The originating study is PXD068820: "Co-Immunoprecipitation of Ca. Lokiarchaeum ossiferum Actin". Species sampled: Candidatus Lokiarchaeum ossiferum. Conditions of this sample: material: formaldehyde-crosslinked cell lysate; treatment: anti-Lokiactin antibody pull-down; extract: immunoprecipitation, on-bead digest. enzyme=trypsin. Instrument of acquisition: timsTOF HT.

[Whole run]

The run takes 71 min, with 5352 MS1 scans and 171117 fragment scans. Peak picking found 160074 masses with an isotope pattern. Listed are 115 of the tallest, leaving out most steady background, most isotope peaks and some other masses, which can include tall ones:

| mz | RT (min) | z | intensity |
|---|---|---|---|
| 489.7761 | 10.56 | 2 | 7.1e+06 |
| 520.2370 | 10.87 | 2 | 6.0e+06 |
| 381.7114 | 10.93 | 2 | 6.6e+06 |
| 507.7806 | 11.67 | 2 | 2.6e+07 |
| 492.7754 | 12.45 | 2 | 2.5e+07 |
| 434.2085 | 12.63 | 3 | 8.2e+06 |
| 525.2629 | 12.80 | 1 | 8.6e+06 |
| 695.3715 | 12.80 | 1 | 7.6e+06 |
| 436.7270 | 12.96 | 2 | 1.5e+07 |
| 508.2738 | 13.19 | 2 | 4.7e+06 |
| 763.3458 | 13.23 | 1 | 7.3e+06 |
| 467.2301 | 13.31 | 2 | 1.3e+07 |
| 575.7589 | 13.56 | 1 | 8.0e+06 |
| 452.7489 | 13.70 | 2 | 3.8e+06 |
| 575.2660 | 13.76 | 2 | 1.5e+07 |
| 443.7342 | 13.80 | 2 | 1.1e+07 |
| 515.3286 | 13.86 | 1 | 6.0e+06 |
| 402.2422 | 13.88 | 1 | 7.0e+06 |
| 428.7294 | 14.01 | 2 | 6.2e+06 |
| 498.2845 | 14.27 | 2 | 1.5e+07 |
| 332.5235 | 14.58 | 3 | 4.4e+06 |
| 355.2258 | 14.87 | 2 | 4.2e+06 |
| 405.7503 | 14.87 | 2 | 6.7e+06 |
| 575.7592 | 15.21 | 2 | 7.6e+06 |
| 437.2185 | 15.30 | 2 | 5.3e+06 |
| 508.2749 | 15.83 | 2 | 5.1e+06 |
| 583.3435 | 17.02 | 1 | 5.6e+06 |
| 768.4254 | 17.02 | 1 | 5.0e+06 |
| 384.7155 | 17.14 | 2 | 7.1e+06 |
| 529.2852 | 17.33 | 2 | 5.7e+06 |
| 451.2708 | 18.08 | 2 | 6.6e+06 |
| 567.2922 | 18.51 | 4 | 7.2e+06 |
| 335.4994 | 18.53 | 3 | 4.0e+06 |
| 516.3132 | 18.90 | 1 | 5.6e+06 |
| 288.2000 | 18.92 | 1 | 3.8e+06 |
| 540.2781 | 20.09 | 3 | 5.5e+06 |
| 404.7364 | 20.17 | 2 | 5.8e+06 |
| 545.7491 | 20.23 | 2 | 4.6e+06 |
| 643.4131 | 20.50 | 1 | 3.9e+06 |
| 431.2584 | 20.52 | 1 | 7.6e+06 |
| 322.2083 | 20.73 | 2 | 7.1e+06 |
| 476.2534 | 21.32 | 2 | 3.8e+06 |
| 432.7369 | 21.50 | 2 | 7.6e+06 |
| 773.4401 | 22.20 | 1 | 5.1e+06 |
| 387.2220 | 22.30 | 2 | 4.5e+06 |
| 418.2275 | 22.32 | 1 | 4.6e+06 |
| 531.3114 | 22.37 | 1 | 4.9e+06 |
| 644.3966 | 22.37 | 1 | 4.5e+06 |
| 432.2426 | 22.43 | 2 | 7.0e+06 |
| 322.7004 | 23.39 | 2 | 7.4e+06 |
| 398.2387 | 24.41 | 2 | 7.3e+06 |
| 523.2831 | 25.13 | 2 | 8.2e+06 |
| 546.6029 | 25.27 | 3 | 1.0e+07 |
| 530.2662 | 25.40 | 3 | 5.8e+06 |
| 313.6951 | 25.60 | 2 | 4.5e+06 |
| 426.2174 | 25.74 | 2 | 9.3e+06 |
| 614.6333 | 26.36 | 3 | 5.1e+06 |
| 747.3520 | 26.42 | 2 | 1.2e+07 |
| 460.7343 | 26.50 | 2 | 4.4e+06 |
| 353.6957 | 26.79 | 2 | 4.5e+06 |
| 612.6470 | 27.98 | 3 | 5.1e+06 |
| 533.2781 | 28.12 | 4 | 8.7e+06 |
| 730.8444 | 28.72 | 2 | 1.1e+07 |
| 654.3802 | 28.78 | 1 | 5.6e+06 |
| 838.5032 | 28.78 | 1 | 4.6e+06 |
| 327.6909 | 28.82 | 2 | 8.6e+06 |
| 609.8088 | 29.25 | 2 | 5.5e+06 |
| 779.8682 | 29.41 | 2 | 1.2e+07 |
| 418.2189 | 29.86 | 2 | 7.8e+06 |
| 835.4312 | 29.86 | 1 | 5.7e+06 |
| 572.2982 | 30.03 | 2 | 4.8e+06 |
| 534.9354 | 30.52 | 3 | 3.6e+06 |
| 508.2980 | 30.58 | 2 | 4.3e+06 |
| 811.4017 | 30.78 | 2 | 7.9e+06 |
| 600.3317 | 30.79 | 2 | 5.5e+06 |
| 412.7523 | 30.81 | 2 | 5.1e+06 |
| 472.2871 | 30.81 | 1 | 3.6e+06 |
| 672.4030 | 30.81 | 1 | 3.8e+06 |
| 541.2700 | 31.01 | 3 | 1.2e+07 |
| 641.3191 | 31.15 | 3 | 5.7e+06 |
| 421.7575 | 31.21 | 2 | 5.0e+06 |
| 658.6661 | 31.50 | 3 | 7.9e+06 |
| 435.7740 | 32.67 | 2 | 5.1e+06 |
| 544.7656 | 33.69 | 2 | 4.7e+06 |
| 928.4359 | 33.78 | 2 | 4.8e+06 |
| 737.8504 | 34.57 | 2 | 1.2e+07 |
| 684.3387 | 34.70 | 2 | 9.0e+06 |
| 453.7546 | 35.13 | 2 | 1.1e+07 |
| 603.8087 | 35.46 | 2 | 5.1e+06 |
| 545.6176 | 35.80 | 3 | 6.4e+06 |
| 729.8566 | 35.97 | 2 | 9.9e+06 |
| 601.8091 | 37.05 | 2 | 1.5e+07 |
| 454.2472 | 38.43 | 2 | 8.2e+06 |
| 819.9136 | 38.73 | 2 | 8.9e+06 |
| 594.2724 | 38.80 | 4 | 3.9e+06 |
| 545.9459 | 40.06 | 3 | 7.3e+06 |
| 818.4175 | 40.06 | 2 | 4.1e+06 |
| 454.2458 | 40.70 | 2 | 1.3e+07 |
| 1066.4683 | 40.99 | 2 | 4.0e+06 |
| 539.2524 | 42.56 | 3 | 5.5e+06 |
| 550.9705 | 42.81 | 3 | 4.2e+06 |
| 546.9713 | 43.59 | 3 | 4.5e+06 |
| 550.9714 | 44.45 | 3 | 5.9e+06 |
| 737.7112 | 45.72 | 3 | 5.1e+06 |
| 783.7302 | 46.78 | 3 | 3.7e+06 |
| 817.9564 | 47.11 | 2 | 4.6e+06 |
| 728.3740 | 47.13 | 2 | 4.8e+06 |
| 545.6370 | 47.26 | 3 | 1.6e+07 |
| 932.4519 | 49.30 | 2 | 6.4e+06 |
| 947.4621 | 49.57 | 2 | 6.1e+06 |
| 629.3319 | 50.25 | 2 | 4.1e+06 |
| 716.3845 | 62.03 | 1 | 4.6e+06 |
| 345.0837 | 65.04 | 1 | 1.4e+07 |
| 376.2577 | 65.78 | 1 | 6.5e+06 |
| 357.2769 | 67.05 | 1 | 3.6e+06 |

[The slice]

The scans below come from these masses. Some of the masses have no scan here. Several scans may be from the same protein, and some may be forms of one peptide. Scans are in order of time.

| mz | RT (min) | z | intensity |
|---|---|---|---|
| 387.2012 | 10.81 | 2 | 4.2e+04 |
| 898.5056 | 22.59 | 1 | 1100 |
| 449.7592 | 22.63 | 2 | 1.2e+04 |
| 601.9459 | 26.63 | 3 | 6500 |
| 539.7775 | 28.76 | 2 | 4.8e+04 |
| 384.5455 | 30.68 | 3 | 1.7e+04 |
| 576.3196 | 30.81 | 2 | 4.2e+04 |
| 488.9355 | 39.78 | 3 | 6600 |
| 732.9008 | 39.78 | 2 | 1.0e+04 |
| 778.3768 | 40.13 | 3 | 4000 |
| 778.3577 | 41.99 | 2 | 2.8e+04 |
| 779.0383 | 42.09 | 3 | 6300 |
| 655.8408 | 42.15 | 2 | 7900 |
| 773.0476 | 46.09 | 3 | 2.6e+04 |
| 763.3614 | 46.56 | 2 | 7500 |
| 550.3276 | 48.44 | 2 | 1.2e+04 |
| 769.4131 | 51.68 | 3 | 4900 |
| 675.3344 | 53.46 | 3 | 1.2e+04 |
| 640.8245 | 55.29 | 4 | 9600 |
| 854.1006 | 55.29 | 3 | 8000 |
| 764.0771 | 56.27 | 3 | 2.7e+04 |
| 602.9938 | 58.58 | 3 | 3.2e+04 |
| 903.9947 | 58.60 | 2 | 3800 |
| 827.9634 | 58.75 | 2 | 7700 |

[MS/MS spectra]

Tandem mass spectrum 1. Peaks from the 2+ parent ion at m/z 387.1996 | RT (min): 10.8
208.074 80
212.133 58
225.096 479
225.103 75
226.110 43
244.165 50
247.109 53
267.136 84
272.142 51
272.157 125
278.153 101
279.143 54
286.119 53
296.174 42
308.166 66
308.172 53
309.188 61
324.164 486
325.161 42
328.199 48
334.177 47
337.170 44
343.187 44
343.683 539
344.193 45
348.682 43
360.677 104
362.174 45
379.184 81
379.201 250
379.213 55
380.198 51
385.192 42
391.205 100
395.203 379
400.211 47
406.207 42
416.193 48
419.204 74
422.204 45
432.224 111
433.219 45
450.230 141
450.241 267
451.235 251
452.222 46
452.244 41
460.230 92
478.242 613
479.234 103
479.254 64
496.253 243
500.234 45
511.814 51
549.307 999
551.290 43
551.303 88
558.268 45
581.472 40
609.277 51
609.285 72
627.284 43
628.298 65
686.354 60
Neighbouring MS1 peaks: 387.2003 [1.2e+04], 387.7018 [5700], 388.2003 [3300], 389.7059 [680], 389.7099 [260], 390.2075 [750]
Annotated peaks: y2 +MK at 278.153, y3 +T at 379.201, y4 +A at 450.241, y5 +V at 549.307, y6 +H at 686.354, y6++ at 343.683, b2 +SH at 225.096, b3 +V at 324.164, b4 +A at 395.203, b5 +T at 496.253, b6 +M at 627.284, y3-NH3 at 362.174, y4-H2O at 432.224, y4-NH3 at 433.219, b5-H2O at 478.242, b6-H2O at 609.285, a3 at 296.174, int. VAT at 272.157, int. HVA at 308.172
Best candidate: SHVATMK - near certain, 99%
From: Isocitrate dehydrogenase (NADP(+)) (NEF87_000071, A0ABY6HMJ4)

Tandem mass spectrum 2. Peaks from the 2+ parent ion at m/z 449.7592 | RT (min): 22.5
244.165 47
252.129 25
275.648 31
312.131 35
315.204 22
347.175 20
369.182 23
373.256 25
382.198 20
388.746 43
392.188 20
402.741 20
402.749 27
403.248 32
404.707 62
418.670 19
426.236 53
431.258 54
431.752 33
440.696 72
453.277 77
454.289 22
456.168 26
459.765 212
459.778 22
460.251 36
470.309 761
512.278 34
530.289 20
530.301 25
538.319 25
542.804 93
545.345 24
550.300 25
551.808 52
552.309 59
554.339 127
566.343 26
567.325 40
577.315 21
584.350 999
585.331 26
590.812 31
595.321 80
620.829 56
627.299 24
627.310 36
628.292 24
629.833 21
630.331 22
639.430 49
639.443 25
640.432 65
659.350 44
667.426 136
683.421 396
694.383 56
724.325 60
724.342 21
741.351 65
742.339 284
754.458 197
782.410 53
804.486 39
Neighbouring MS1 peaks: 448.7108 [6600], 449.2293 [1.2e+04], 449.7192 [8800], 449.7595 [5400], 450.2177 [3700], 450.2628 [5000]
Annotated peaks: y3 +VVR at 373.256, y4 +P at 470.309, y5 +N at 584.350, y6 +V at 683.421, y7 +A at 754.458, y4-NH3 at 453.277, y5-NH3 at 567.325
Best candidate: GSAVNPVVR - near certain, 99%
From: Isocitrate dehydrogenase (NADP(+)) (NEF87_000071, A0ABY6HMJ4)

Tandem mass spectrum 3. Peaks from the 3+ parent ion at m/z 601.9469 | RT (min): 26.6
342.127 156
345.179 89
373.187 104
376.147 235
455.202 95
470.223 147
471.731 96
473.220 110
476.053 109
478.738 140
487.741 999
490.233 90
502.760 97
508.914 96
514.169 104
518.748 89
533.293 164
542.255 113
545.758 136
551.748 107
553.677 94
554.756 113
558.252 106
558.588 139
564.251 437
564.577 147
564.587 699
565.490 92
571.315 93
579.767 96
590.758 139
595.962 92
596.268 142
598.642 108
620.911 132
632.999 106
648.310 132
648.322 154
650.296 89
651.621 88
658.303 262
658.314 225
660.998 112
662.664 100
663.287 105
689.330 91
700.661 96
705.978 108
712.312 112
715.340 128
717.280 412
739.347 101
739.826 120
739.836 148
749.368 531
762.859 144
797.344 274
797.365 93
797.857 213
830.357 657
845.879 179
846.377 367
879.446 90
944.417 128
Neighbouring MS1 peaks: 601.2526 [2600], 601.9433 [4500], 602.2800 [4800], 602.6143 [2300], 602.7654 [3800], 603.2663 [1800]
Annotated peaks: y4 at 533.293, y5 +D at 648.322, y6 +T at 749.368, y8++ +PQ at 487.741, y11++ +PED at 658.303, y12++ +Y at 739.836, y13++ +D at 797.344, y14++ +P at 845.879, y14+++ at 564.251, b6 at 715.340, b7 +D at 830.357, y8-H2O++ at 478.738, p-NH3+++ at 596.268, int. PED at 342.127, y14+++ 13C at 564.587
Best candidate: IPDYPEDPQTDEEKK - near certain, 99%
From: Isocitrate dehydrogenase (NADP(+)) (NEF87_000071, A0ABY6HMJ4)

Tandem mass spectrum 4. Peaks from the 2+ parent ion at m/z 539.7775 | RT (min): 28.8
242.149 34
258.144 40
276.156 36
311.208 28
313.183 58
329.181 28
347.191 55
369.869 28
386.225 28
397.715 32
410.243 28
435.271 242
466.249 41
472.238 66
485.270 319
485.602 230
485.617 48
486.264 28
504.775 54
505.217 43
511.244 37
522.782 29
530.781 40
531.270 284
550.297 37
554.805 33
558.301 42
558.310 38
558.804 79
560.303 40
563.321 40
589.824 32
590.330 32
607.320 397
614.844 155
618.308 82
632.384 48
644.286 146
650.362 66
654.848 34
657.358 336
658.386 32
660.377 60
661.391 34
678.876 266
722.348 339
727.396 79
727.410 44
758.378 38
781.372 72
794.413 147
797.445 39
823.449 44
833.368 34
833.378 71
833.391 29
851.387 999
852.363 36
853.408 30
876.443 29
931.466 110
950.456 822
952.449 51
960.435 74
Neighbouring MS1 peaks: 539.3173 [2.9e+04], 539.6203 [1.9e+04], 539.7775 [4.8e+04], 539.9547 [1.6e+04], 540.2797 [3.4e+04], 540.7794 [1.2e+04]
Annotated peaks: y3 +LFR at 435.271, y4 +D at 550.297, y5 +G at 607.320, y6 +D at 722.348, y7 +E at 851.387, y8 +V at 950.456, b4 at 472.238, b6 +GD at 644.286, y7-H2O at 833.378, b5-H2O at 511.244, p-NH3++ at 531.270
Best candidate: KVEDGDLFR - near certain, 99%
From: Isocitrate dehydrogenase (NADP(+)) (NEF87_000071, A0ABY6HMJ4)

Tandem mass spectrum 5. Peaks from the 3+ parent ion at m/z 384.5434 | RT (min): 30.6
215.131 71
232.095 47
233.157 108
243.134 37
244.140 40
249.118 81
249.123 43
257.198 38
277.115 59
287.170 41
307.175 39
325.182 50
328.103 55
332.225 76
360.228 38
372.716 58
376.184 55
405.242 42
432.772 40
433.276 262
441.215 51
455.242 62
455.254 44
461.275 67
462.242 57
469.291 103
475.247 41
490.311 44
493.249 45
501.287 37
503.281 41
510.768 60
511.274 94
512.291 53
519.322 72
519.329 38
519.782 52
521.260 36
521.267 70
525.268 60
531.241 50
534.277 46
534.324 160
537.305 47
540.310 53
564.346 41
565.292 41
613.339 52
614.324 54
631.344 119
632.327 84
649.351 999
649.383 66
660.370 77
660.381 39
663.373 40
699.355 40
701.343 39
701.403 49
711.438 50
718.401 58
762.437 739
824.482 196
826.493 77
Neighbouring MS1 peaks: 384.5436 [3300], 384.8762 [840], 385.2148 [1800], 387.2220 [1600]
Annotated peaks: y3 +GKK at 332.225, y4 +T at 433.276, y5 +T at 534.324, y6 +D at 649.351, y6++ at 325.182, y7 +I at 762.437, y8++ +F at 455.254, y9++ +E at 519.782, b2 +IE at 243.134, b4 +FI at 503.281, y2-H2O at 257.198, y6-H2O at 631.344, y6-NH3 at 632.327, y7-H2O++ at 372.716, y9-H2O++ at 510.768, b6-H2O at 701.343, int. TGK at 287.170, int. FID at 376.184
Best candidate: IEFIDTTGKK - very likely, 90%
From: Isocitrate dehydrogenase (NADP(+)) (NEF87_000071, A0ABY6HMJ4)

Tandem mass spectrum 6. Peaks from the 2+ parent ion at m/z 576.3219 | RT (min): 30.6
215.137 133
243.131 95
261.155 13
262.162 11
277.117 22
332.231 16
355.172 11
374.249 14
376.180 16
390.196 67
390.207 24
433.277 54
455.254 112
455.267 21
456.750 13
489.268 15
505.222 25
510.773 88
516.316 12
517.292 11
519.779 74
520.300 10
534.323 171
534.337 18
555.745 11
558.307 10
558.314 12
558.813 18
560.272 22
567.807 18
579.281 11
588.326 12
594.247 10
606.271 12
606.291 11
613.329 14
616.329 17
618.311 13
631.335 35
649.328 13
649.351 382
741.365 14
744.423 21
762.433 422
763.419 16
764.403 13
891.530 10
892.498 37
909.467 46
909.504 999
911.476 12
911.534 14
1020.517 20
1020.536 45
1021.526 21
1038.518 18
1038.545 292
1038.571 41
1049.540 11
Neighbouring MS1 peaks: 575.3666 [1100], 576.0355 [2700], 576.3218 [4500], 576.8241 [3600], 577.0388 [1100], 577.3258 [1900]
Same neutral mass as scan 5, at another charge and at about the same time. Recurring here: that scan's b2, y3, y4, y5, y6, y7, y8++ and y9++.
Annotated peaks: y3 +GKK at 332.231, y4 +T at 433.277, y5 +T at 534.323, y6 +D at 649.351, y7 +I at 762.433, y8 +F at 909.504, y8++ at 455.254, y9 +E at 1038.545, y9++ at 519.779, b2 +IE at 243.131, b3 +F at 390.207, b5 +ID at 618.311, y5-H2O at 516.316, y5-NH3 at 517.292, y6-H2O at 631.335, y7-H2O at 744.423, y9-H2O at 1020.536, y9-NH3 at 1021.526, y9-H2O++ at 510.773, a2 at 215.137, p-NH3++ at 567.807, int. EF at 277.117
Best candidate: IEFIDTTGKK - near certain, 99%
From: Isocitrate dehydrogenase (NADP(+)) (NEF87_000071, A0ABY6HMJ4)

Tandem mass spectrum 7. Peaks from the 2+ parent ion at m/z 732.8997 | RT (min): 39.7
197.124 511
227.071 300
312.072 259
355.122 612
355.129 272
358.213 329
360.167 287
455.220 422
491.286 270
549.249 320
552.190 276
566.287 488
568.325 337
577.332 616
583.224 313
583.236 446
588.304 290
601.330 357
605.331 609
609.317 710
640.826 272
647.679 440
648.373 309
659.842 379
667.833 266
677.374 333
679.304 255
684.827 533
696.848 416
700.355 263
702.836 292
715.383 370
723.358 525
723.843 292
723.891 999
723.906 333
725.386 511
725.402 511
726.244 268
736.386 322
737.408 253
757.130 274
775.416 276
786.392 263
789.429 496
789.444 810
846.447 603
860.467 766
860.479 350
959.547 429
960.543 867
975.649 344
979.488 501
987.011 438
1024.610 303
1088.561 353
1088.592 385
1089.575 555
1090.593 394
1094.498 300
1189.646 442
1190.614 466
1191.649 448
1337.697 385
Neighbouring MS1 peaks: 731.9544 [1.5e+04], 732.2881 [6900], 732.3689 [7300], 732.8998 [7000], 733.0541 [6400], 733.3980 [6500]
Annotated peaks: y7 at 789.429, y8 +A at 860.467, y9 +V at 959.547, y11 +TE at 1189.646, b5 at 605.331, b10 at 1088.592, b11++ +E at 609.317, b12++ +T at 659.842, y5-H2O at 601.330, b5-NH3 at 588.304, b7-H2O at 715.383, a5 at 577.332, p-H2O++ at 723.891
Best candidate: KFTEVAGIEIETK - near certain, 99%
From: Isocitrate dehydrogenase (NADP(+)) (NEF87_000071, A0ABY6HMJ4)

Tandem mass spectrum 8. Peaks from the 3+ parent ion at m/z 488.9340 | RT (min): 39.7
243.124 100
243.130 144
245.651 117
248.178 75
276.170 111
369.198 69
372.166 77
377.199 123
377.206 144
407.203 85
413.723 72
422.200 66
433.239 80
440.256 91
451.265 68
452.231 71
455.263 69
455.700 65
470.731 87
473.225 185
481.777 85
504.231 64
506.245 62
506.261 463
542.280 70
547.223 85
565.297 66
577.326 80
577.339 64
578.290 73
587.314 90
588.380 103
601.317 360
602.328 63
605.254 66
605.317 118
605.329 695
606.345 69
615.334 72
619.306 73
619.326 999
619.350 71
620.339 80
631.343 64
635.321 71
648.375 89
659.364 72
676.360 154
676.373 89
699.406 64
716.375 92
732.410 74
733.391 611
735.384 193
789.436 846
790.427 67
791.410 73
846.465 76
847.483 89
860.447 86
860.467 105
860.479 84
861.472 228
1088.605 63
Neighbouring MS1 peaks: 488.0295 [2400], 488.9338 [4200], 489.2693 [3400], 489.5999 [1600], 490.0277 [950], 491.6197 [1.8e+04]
Same neutral mass as scan 7, in a different charge state and at about the same time. The peaks in common include that scan's b5, b10, y7 and y8.
Annotated peaks: y3 +ETK at 377.206, y4++ +I at 245.651, y5 +E at 619.326, y6 +I at 732.410, y7 +G at 789.436, y8 +A at 860.467, b2 +KF at 276.170, b4 +TE at 506.261, b5 +V at 605.329, b6 +A at 676.373, b7 +G at 733.391, b8 +I at 846.465, b10 +EI at 1088.605, y5-H2O at 601.317, b5-H2O at 587.314, b7-NH3 at 716.375, a2 at 248.178, a5 at 577.339, a6 at 648.375, int. EIET at 473.225
Best candidate: KFTEVAGIEIETK - near certain, 99%
From: Isocitrate dehydrogenase (NADP(+)) (NEF87_000071, A0ABY6HMJ4)

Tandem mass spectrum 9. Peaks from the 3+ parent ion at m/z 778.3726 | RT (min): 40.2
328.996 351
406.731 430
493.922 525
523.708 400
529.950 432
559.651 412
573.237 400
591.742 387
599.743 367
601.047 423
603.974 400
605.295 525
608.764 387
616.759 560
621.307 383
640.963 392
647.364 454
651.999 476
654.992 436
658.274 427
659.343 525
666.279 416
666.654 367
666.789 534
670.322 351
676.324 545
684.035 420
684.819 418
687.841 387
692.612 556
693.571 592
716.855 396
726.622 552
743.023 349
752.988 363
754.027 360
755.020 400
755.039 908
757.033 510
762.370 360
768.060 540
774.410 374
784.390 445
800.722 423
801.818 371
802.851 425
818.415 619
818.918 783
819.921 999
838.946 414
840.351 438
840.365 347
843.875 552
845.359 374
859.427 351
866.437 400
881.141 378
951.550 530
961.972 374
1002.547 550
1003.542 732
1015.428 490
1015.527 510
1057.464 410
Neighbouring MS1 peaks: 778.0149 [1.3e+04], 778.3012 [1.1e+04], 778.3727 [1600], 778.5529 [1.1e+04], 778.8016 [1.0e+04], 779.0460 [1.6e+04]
Annotated peaks: y6 at 647.364, y9 +QNI at 1002.547, b8 at 840.365, b11++ +TM[Oxidation]G at 573.237, b12++ +S at 616.759, b13++ +V at 666.279, b16++ +QNI at 843.875, y13-H2O++ at 687.841
Best candidate: EHGAFNPSTM[Oxidation]GSVQNIGLMAQK - toss-up, 60%
From: Isocitrate dehydrogenase (NADP(+)) (NEF87_000071, A0ABY6HMJ4), if the peptide is right

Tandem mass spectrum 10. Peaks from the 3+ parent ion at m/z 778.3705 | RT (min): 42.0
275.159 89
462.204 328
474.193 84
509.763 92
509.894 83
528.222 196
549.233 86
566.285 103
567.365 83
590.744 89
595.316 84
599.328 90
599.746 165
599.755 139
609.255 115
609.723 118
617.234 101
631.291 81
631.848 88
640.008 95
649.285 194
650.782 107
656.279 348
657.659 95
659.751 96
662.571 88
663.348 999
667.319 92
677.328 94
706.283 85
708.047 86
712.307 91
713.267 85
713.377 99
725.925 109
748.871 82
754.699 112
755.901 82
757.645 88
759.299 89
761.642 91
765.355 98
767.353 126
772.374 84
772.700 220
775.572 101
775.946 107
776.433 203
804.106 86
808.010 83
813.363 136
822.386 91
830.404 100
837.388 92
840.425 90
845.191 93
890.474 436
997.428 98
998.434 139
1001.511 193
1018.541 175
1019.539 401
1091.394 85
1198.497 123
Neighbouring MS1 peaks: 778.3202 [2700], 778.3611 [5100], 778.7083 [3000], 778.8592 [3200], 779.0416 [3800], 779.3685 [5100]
Annotated peaks: y6 at 663.348, y7 +I at 776.433, y8 +N at 890.474, y9 +Q at 1018.541, b6 at 656.279, y9-NH3 at 1001.511, y16-H2O++ at 830.404, b9-H2O++ at 462.204, b12-H2O at 1198.497, b12-H2O++ at 599.755, b13-H2O++ at 649.285, p-H2O+++ at 772.374, p-NH3+++ at 772.700
Best candidate: EHGAFNPSTMGSVQNIGLM[Oxidation]AQK - toss-up, 60%
From: Isocitrate dehydrogenase (NADP(+)) (NEF87_000071, A0ABY6HMJ4), if the peptide is right

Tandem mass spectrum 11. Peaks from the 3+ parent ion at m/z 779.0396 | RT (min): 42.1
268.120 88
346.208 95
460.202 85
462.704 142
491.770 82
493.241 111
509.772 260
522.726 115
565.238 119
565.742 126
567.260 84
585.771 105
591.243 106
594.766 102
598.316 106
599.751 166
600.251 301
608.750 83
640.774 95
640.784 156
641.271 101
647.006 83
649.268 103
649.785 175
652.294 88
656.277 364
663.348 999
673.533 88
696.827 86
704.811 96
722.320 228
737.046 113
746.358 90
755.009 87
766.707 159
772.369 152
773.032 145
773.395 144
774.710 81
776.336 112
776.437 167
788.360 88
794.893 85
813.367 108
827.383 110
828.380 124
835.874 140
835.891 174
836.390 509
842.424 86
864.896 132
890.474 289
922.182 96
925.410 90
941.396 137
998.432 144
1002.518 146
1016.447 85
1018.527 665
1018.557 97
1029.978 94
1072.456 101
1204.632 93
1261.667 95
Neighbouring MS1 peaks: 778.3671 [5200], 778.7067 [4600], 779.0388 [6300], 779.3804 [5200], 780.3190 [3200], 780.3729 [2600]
Annotated peaks: y3 +AQK at 346.208, y4 +M[Oxidation] at 493.241, y6 +GL at 663.348, y7 +I at 776.437, y8 +N at 890.474, y9 +Q at 1018.527, y9++ at 509.772, y11 +SV at 1204.632, y12 +G at 1261.667, b6 at 656.277, b9 +PST at 941.396, b10 +M at 1072.456, b11++ +G at 565.238, b12++ +S at 608.750, b14++ +VQ at 722.320, b16++ +NI at 835.891, b20++ at 1029.978, b9-NH3++ at 462.704, b12-H2O++ at 599.751, b12-NH3++ at 600.251, b13-NH3++ at 649.785, b16-NH3++ at 827.383, p-H2O+++ at 772.369, b11++ 13C at 565.742, b16++ 13C at 836.390
Best candidate: EHGAFNPSTMGSVQNIGLM[Oxidation]AQK isolated at M+2 - near certain, 99%
From: Isocitrate dehydrogenase (NADP(+)) (NEF87_000071, A0ABY6HMJ4)

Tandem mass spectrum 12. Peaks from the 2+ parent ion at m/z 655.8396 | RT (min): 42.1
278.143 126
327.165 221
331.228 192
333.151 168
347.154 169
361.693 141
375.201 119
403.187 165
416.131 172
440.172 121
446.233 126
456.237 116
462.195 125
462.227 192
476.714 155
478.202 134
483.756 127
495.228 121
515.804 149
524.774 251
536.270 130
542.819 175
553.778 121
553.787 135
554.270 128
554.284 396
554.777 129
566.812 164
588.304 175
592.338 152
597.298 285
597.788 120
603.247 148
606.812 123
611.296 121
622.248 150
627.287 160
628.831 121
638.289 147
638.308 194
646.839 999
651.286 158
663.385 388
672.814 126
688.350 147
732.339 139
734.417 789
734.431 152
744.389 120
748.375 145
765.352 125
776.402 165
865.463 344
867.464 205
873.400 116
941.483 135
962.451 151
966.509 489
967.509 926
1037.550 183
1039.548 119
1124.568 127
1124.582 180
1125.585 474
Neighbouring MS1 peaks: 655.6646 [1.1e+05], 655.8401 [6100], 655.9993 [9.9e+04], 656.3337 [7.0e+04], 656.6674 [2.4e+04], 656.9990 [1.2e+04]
Annotated peaks: y3 +IAK at 331.228, y5 +FN at 592.338, y6 +A at 663.385, y7 +A at 734.417, y8 +M at 865.463, y9 +T at 966.509, y9++ at 483.756, y10 +A at 1037.550, y11 +S at 1124.582, b5 at 446.233, y11-H2O++ at 553.787, y11-NH3++ at 554.284, y12-H2O++ at 597.298, y12-NH3++ at 597.788, b4-H2O at 327.165, b10-H2O at 962.451, p-H2O++ at 646.839, int. SSAT at 347.154, int. FNI at 375.201
Best candidate: VSSATMAAFNIAK - near certain, 99%
From: Crotonobetainyl-CoA reductase (NEF87_000713, A0ABY6HLN8)

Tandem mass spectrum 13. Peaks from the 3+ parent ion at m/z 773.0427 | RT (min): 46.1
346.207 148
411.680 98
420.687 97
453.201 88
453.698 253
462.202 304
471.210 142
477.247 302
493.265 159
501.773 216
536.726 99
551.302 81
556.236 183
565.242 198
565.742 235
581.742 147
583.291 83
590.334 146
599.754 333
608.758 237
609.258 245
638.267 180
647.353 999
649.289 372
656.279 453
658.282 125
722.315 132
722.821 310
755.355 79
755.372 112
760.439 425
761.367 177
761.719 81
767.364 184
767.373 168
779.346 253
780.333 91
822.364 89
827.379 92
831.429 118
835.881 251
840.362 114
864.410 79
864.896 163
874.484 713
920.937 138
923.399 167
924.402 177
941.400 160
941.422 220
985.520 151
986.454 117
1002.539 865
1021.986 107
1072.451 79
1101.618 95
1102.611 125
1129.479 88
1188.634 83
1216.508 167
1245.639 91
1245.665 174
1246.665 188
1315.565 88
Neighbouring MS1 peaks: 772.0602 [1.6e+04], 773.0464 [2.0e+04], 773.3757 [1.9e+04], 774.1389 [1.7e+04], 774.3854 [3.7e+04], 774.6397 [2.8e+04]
Annotated peaks: y3 +AQK at 346.207, y4 +M at 477.247, y5 +L at 590.334, y6 +G at 647.353, y7 +I at 760.439, y8 +N at 874.484, y9 +Q at 1002.539, y9++ at 501.773, y10 +V at 1101.618, y10++ at 551.302, y11 +S at 1188.634, y12 +G at 1245.665, y16++ at 831.429, b6 at 656.279, b8 +PS at 840.362, b8++ at 420.687, b9 +T at 941.422, b9++ at 471.210, b10 +M at 1072.451, b10++ at 536.726, b11 +G at 1129.479, b11++ at 565.242, b12 +S at 1216.508, b12++ at 608.758, b13 +V at 1315.565, b13++ at 658.282, b14++ +Q at 722.315, b15++ +N at 779.346, b16++ +I at 835.881, b17++ +G at 864.410, b18++ +L at 920.937, b19++ +M at 986.454, b20++ +A at 1021.986, y9-NH3 at 985.520, y9-NH3++ at 493.265, b6-H2O at 638.267, b8-H2O at 822.364, b8-H2O++ at 411.680, b9-H2O at 923.399, b9-NH3 at 924.402, b9-H2O++ at 462.202, b11-H2O++ at 556.236, b12-H2O++ at 599.754, b13-H2O++ at 649.289, b16-NH3++ at 827.379, p-NH3+++ at 767.364, b11++ 13C at 565.742, b12++ 13C at 609.258, y12 13C at 1246.665
Best candidate: EHGAFNPSTMGSVQNIGLMAQK - near certain, 99%
From: Isocitrate dehydrogenase (NADP(+)) (NEF87_000071, A0ABY6HMJ4)

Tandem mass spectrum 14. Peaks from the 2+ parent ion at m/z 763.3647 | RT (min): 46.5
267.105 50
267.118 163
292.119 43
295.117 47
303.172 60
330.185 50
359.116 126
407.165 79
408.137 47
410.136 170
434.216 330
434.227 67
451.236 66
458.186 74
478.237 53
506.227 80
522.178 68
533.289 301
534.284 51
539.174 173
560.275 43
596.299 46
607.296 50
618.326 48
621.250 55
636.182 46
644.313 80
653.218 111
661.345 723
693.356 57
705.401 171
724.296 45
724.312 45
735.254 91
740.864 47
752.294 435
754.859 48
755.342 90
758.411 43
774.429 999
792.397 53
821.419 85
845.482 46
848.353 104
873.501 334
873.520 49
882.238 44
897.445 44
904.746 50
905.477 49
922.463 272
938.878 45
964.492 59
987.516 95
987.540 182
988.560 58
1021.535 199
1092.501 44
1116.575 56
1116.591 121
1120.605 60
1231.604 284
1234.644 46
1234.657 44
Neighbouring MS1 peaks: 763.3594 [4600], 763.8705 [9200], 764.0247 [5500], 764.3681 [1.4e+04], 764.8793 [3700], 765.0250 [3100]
Annotated peaks: y2 +QR at 303.172, y3 +M at 434.216, y4 +V at 533.289, y5 +Q at 661.345, y6 +L at 774.429, y7 +V at 873.501, y8 +N at 987.540, y9 +E at 1116.591, y10 +D at 1231.604, b3 +MYD at 410.136, b4 +E at 539.174, b5 +N at 653.218, b6 +V at 752.294, b9 +LQV at 1092.501, y5-NH3 at 644.313, y10-H2O++ at 607.296, b6-NH3 at 735.254, b7-NH3 at 848.353, a2 at 267.118, a6 at 724.296, p-NH3++ at 754.859, int. DEN at 359.116, int. YDE at 408.137, int. DENV at 458.186, int. YDEN at 522.178
Best candidate: MYDENVLQVMQR - near certain, 99%
From: Crotonobetainyl-CoA reductase (NEF87_000713, A0ABY6HLN8)

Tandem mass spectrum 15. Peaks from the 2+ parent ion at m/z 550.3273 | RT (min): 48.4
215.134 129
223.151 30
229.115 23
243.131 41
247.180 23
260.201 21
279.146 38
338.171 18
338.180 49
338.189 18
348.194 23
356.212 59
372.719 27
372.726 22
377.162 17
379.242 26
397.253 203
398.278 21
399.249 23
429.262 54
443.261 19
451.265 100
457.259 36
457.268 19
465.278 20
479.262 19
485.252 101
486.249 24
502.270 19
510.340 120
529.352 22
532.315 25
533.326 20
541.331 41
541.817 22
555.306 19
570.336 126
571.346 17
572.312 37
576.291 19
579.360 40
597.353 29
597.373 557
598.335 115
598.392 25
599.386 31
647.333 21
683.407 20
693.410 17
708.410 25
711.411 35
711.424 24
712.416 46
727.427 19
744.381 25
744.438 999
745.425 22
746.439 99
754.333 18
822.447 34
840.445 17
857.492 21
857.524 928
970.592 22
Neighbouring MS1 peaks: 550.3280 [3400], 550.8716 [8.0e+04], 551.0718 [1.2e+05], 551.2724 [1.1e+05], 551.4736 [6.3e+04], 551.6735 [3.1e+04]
Annotated peaks: y2 +LK at 260.201, y3 +H at 397.253, y4 +I at 510.340, y5 +S at 597.373, y6 +F at 744.438, y6++ at 372.726, y7 +L at 857.524, y7++ at 429.262, y8 +I at 970.592, b2 +EI at 243.131, b3 +L at 356.212, b7 at 840.445, y3-H2O at 379.242, y5-H2O at 579.360, y6-NH3 at 727.427, b5-H2O at 572.312, b7-H2O at 822.447, a2 at 215.134, p-H2O++ at 541.331, p-NH3++ at 541.817, int. SIH at 338.180, int. SIHL at 451.265
Best candidate: EILFSIHLK - near certain, 99%
From: Isocitrate dehydrogenase (NADP(+)) (NEF87_000071, A0ABY6HMJ4)

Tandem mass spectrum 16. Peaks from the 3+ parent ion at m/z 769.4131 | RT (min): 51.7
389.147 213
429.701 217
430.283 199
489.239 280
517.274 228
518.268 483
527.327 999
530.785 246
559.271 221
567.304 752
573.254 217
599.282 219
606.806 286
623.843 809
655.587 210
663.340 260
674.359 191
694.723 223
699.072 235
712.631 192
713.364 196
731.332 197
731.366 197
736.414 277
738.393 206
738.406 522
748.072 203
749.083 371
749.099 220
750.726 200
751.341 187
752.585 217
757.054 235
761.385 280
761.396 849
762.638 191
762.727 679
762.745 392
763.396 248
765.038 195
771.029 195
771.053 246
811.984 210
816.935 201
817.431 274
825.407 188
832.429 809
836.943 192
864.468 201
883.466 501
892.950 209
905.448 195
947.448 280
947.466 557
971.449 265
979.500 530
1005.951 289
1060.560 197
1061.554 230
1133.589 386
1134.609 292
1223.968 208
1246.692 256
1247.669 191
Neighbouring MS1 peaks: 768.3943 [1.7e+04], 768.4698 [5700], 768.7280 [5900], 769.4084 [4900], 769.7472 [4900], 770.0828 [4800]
Annotated peaks: y4 at 430.283, y5 +P at 527.327, y6 +M[Oxidation] at 674.359, y7 +S at 761.396, y8 +A at 832.429, y9 +D at 947.466, y10 +I at 1060.560, y10++ at 530.785, b11 at 1133.589, b11++ at 567.304, b12 +I at 1246.692, b12++ at 623.843, b16++ at 816.935, y9-CH4SO at 883.466, p-H2O+++ at 763.396, b16++ 13C at 817.431, y10 13C at 1061.554
Best candidate: GITNLHVPSDVIIDASM[Oxidation]PAAIR - very likely, 90%
From: Isocitrate dehydrogenase (NADP(+)) (NEF87_000071, A0ABY6HMJ4)

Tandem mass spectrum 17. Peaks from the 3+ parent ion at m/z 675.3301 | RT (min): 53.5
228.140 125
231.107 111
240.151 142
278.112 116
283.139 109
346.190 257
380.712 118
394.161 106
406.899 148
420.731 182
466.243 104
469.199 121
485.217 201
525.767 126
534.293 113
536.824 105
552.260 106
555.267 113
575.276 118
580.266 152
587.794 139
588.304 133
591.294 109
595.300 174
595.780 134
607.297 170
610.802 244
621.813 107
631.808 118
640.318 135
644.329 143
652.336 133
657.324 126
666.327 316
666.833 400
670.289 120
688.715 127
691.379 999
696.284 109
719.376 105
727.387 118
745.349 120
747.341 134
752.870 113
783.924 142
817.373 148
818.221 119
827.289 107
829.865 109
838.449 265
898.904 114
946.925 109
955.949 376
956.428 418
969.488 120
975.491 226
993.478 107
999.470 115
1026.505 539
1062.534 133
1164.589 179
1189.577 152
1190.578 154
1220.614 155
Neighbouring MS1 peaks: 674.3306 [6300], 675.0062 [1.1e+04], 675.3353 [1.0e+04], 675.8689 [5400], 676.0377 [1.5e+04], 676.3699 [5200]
Annotated peaks: y4++ at 240.151, y6 +PD at 691.379, y6++ at 346.190, y7 +F at 838.449, y8 +M at 969.488, y9 +G at 1026.505, y10 +Y at 1189.577, y10++ at 595.300, y13++ +TDV at 752.870, y14++ +E at 817.373, y15++ +Y at 898.904, y16++ +N at 955.949, y16-H2O++ at 946.925, int. YET at 394.161, y10 13C at 1190.578
Best candidate: INYETDVYGMFPDFGKK - very likely, 90%
From: Crotonobetainyl-CoA reductase (NEF87_000713, A0ABY6HLN8)

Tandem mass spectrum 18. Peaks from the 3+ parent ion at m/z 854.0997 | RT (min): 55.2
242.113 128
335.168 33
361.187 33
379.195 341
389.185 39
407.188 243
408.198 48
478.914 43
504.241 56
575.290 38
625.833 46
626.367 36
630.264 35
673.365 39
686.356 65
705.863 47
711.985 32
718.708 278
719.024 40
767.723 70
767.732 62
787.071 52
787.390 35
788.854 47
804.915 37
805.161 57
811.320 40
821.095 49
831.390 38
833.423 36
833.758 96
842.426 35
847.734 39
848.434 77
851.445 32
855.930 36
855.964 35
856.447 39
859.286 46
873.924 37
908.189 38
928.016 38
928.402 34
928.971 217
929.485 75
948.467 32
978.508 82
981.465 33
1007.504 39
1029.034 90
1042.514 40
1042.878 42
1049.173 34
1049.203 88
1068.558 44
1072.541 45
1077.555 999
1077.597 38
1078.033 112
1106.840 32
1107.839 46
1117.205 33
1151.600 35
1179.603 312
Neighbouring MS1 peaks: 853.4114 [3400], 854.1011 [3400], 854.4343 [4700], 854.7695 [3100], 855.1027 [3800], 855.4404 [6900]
Annotated peaks: y12++ at 705.863, y15++ +FWL at 928.971, y16++ +V at 978.508, y17++ +T at 1029.034, y18++ +P at 1077.555, y19+++ +F at 767.732, y20++ +G at 1179.603, b4 at 407.188, b5 +P at 504.241, b8 +TVF at 851.445, y18-H2O++ at 1068.558, b3-H2O at 242.113, b4-H2O at 389.185, b7-H2O at 686.356, b8-H2O at 833.423, p-NH3+++ at 848.434
Best candidate: TTGFPTVFWLDENRAHDAELIK - very likely, 90%
From: Isocitrate dehydrogenase (NADP(+)) (NEF87_000071, A0ABY6HMJ4)

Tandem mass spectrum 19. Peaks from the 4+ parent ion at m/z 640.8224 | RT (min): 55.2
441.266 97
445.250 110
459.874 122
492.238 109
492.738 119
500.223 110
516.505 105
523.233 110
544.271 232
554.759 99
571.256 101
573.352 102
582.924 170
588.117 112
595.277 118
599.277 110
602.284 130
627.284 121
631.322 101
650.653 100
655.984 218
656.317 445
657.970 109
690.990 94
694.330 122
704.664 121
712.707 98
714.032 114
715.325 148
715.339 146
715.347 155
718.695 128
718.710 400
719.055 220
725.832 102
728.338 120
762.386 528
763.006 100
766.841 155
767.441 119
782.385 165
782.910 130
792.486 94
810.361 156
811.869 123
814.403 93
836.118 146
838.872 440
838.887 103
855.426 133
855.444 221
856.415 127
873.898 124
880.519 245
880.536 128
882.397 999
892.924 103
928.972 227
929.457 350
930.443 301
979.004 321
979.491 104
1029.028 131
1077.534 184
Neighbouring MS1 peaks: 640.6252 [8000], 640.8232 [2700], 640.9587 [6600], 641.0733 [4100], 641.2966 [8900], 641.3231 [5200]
The same neutral mass as scan 18, at another charge and at about the same time. Shared peaks include that scan's y15++, y17++ and y18++.
Annotated peaks: y5 at 573.352, y13++ at 762.386, y14++ +W at 855.426, y15++ +F at 928.972, y17++ +TV at 1029.028, y18++ +P at 1077.534, y18+++ at 718.710
Best candidate: TTGFPTVFWLDENRAHDAELIK - very likely, 90%
From: Isocitrate dehydrogenase (NADP(+)) (NEF87_000071, A0ABY6HMJ4)

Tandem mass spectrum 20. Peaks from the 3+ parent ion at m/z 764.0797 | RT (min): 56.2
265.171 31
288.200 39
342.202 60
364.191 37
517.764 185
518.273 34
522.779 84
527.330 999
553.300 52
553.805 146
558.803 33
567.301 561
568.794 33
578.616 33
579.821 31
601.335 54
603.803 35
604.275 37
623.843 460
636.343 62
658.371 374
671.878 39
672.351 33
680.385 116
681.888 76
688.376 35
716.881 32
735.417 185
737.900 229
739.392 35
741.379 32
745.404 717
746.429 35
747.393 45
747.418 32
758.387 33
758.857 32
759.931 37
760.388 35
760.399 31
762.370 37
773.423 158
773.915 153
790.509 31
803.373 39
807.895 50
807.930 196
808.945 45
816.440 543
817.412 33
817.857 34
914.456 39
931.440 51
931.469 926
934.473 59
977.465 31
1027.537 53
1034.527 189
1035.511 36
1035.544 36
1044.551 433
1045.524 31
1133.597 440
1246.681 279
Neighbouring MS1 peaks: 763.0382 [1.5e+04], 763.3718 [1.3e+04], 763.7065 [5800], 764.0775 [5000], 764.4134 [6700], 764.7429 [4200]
Against scan 16, this peptide measures about 16.00 Da lighter. The peaks in common include scan 16's b11, b11++, b12, b12++ and y5. Shifted by that mass: that scan's y6 to 658.371, y7 to 745.404, y8 to 816.440, y9 to 931.469, y10 to 1044.551.
Annotated peaks: y2 +IR at 288.200, y5 +PAA at 527.330, y6 +M at 658.371, y7 +S at 745.404, y8 +A at 816.440, y9 +D at 931.469, y10 +I at 1044.551, y10++ at 522.779, b6 at 636.343, b7 +V at 735.417, b10 +PSD at 1034.527, b10++ at 517.764, b11 +V at 1133.597, b11++ at 567.301, b12 +I at 1246.681, b12++ at 623.843, b13++ +I at 680.385, b14++ +D at 737.900, b15++ +A at 773.423, b13-NH3++ at 671.878, b16-H2O++ at 807.930, int. IID at 342.202
Best candidate: GITNLHVPSDVIIDASMPAAIR - near certain, 99%
From: Isocitrate dehydrogenase (NADP(+)) (NEF87_000071, A0ABY6HMJ4)

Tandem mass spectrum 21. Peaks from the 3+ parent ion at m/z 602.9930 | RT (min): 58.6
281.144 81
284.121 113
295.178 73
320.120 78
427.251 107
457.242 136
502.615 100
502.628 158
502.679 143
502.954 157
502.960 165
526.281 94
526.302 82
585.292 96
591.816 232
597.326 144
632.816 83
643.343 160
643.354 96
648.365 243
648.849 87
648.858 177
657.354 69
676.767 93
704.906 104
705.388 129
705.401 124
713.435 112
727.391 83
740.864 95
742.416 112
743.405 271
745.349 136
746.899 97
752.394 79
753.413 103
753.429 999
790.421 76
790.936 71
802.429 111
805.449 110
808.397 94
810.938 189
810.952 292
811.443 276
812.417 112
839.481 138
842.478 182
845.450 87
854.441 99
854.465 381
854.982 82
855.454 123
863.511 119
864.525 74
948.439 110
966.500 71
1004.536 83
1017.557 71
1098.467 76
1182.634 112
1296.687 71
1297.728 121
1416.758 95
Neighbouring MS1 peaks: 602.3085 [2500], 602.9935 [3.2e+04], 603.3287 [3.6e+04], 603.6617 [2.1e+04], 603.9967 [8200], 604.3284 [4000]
Annotated peaks: y3 +YFK at 457.242, y5 +SV at 643.343, y6 +V at 742.416, y10 at 1182.634, y10++ at 591.816, y11++ +I at 648.365, y12++ +I at 704.906, y13++ +P at 753.429, y14++ +D at 810.938, y15++ +S at 854.465, b9 at 966.500, y9-H2O at 1017.557, y14-NH3++ at 802.429, y15-H2O++ at 845.450, b3-H2O at 284.121, b8-H2O at 811.443, p-NH3+++ at 597.326
Best candidate: VSDPIIFGHVVSVYFK - near certain, 99%
From: Isocitrate dehydrogenase (NADP(+)) (NEF87_000071, A0ABY6HMJ4)

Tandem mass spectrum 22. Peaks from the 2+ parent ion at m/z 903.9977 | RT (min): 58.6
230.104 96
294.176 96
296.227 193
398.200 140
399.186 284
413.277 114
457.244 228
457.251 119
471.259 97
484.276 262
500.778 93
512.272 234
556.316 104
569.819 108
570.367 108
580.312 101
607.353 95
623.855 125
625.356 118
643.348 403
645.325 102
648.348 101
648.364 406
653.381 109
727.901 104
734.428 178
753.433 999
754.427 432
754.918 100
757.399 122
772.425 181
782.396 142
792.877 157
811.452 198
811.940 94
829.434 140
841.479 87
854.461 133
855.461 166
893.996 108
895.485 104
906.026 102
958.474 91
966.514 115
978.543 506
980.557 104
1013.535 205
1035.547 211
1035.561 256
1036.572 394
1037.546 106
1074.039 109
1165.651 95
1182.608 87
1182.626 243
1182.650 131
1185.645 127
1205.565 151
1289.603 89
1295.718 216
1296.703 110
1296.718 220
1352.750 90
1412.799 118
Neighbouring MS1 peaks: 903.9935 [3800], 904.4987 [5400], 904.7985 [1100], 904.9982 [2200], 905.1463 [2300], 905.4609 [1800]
The same neutral mass as scan 21, at another charge and at about the same time. The peaks in common include that scan's b9, y3, y5, y10, y11++, y13++ and y15++.
Annotated peaks: y2 +FK at 294.176, y3 +Y at 457.244, y4 +V at 556.316, y5 +S at 643.348, y7 +VV at 841.479, y8 +H at 978.543, y9 +G at 1035.561, y10 +F at 1182.626, y11 +I at 1295.718, y11++ at 648.364, y13++ +PI at 753.433, y15++ +SD at 854.461, b4 at 399.186, b5 +I at 512.272, b6 +I at 625.356, b7 +F at 772.425, b8 +G at 829.434, b9 +H at 966.514, b14++ at 757.399, b6-H2O at 607.353, b7-H2O at 754.427, a5 at 484.276, p-NH3++ at 895.485, y11 13C at 1296.718
Best candidate: VSDPIIFGHVVSVYFK - near certain, 99%
From: Isocitrate dehydrogenase (NADP(+)) (NEF87_000071, A0ABY6HMJ4)

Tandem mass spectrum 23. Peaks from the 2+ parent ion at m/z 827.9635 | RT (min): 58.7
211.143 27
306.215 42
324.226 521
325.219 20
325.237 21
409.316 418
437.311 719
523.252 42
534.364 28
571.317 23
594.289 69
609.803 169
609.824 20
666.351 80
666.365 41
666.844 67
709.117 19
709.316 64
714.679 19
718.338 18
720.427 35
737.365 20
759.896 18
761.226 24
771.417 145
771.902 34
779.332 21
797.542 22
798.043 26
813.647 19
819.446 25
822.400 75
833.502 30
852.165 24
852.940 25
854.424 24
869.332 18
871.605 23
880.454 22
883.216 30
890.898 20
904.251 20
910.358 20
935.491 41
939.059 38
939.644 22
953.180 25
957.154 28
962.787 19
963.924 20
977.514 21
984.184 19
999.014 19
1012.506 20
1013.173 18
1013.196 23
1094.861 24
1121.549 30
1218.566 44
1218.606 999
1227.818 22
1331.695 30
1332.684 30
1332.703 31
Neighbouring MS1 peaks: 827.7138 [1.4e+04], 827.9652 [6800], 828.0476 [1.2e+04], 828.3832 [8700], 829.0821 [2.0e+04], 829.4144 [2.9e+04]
Annotated peaks: y5 at 523.252, y6 +A at 594.289, y7 +D at 709.316, y8 +I at 822.400, y9 +I at 935.491, y11 +GE at 1121.549, y12 +P at 1218.606, y12++ at 609.803, y13 +I at 1331.695, y13++ at 666.351, y15++ +PL at 771.417, b2 +LP at 211.143, b3 +L at 324.226, b4 +I at 437.311, b5 +P at 534.364, b7 +GE at 720.427, b8 +I at 833.502, b3-H2O at 306.215, a4 at 409.316, p-NH3++ at 819.446, y13 13C at 1332.703
Best candidate: LPLIPGEIIDASAMSK - near certain, 99%
From: Isocitrate dehydrogenase (NADP(+)) (NEF87_000071, A0ABY6HMJ4)

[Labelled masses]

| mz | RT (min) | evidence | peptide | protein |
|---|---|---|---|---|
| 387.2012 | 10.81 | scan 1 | SHVATMK | Isocitrate dehydrogenase (NADP(+)) (A0ABY6HMJ4) |
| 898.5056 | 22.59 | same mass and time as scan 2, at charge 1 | GSAVNPVVR | Isocitrate dehydrogenase (NADP(+)) (A0ABY6HMJ4) |
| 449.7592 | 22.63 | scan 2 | GSAVNPVVR | Isocitrate dehydrogenase (NADP(+)) (A0ABY6HMJ4) |
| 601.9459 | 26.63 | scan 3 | IPDYPEDPQTDEEKK | Isocitrate dehydrogenase (NADP(+)) (A0ABY6HMJ4) |
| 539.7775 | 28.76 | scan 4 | KVEDGDLFR | Isocitrate dehydrogenase (NADP(+)) (A0ABY6HMJ4) |
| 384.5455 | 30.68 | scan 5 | IEFIDTTGKK | Isocitrate dehydrogenase (NADP(+)) (A0ABY6HMJ4) |
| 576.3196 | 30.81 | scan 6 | IEFIDTTGKK | Isocitrate dehydrogenase (NADP(+)) (A0ABY6HMJ4) |
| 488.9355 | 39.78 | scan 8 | KFTEVAGIEIETK | Isocitrate dehydrogenase (NADP(+)) (A0ABY6HMJ4) |
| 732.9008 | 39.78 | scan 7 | KFTEVAGIEIETK | Isocitrate dehydrogenase (NADP(+)) (A0ABY6HMJ4) |
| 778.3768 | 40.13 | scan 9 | EHGAFNPSTM[Oxidation]GSVQNIGLMAQK (uncertain) | Isocitrate dehydrogenase (NADP(+)) (A0ABY6HMJ4), if the peptide is right |
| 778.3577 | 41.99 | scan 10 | EHGAFNPSTMGSVQNIGLM[Oxidation]AQK (uncertain) | Isocitrate dehydrogenase (NADP(+)) (A0ABY6HMJ4), if the peptide is right |
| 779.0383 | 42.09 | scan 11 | EHGAFNPSTMGSVQNIGLM[Oxidation]AQK isolated at M+2 | Isocitrate dehydrogenase (NADP(+)) (A0ABY6HMJ4) |
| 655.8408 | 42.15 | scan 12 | VSSATMAAFNIAK | Crotonobetainyl-CoA reductase (A0ABY6HLN8) |
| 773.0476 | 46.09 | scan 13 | EHGAFNPSTMGSVQNIGLMAQK | Isocitrate dehydrogenase (NADP(+)) (A0ABY6HMJ4) |
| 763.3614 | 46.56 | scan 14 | MYDENVLQVMQR | Crotonobetainyl-CoA reductase (A0ABY6HLN8) |
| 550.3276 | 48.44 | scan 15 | EILFSIHLK | Isocitrate dehydrogenase (NADP(+)) (A0ABY6HMJ4) |
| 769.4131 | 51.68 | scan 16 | GITNLHVPSDVIIDASM[Oxidation]PAAIR | Isocitrate dehydrogenase (NADP(+)) (A0ABY6HMJ4) |
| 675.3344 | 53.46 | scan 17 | INYETDVYGMFPDFGKK | Crotonobetainyl-CoA reductase (A0ABY6HLN8) |
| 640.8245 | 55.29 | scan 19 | TTGFPTVFWLDENRAHDAELIK | Isocitrate dehydrogenase (NADP(+)) (A0ABY6HMJ4) |
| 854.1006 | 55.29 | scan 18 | TTGFPTVFWLDENRAHDAELIK | Isocitrate dehydrogenase (NADP(+)) (A0ABY6HMJ4) |
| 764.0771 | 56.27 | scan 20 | GITNLHVPSDVIIDASMPAAIR | Isocitrate dehydrogenase (NADP(+)) (A0ABY6HMJ4) |
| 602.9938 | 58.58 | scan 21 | VSDPIIFGHVVSVYFK | Isocitrate dehydrogenase (NADP(+)) (A0ABY6HMJ4) |
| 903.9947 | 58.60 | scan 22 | VSDPIIFGHVVSVYFK | Isocitrate dehydrogenase (NADP(+)) (A0ABY6HMJ4) |
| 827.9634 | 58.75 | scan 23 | LPLIPGEIIDASAMSK | Isocitrate dehydrogenase (NADP(+)) (A0ABY6HMJ4) |

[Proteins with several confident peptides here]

- Scans 1, 2, 3, 4, 5, 6, 7, 8, 11, 13, 15, 16, 18, 19, 20, 21, 22 and 23: 12 peptides of Isocitrate dehydrogenase (NADP(+)) (NEF87_000071, A0ABY6HMJ4). These scans cover residues 30-42, 109-123, 133-141, 173-179, 202-211, 218-233, 251-259, 265-280, 341-362, 399-420, 453-461 and 483-504 of its 744 residues. Scans 9 and 10 may belong here too.
- Scans 12, 14 and 17: 3 peptides of Crotonobetainyl-CoA reductase (NEF87_000713, A0ABY6HLN8). These scans cover residues 66-82 and 323-347 of its 431 residues.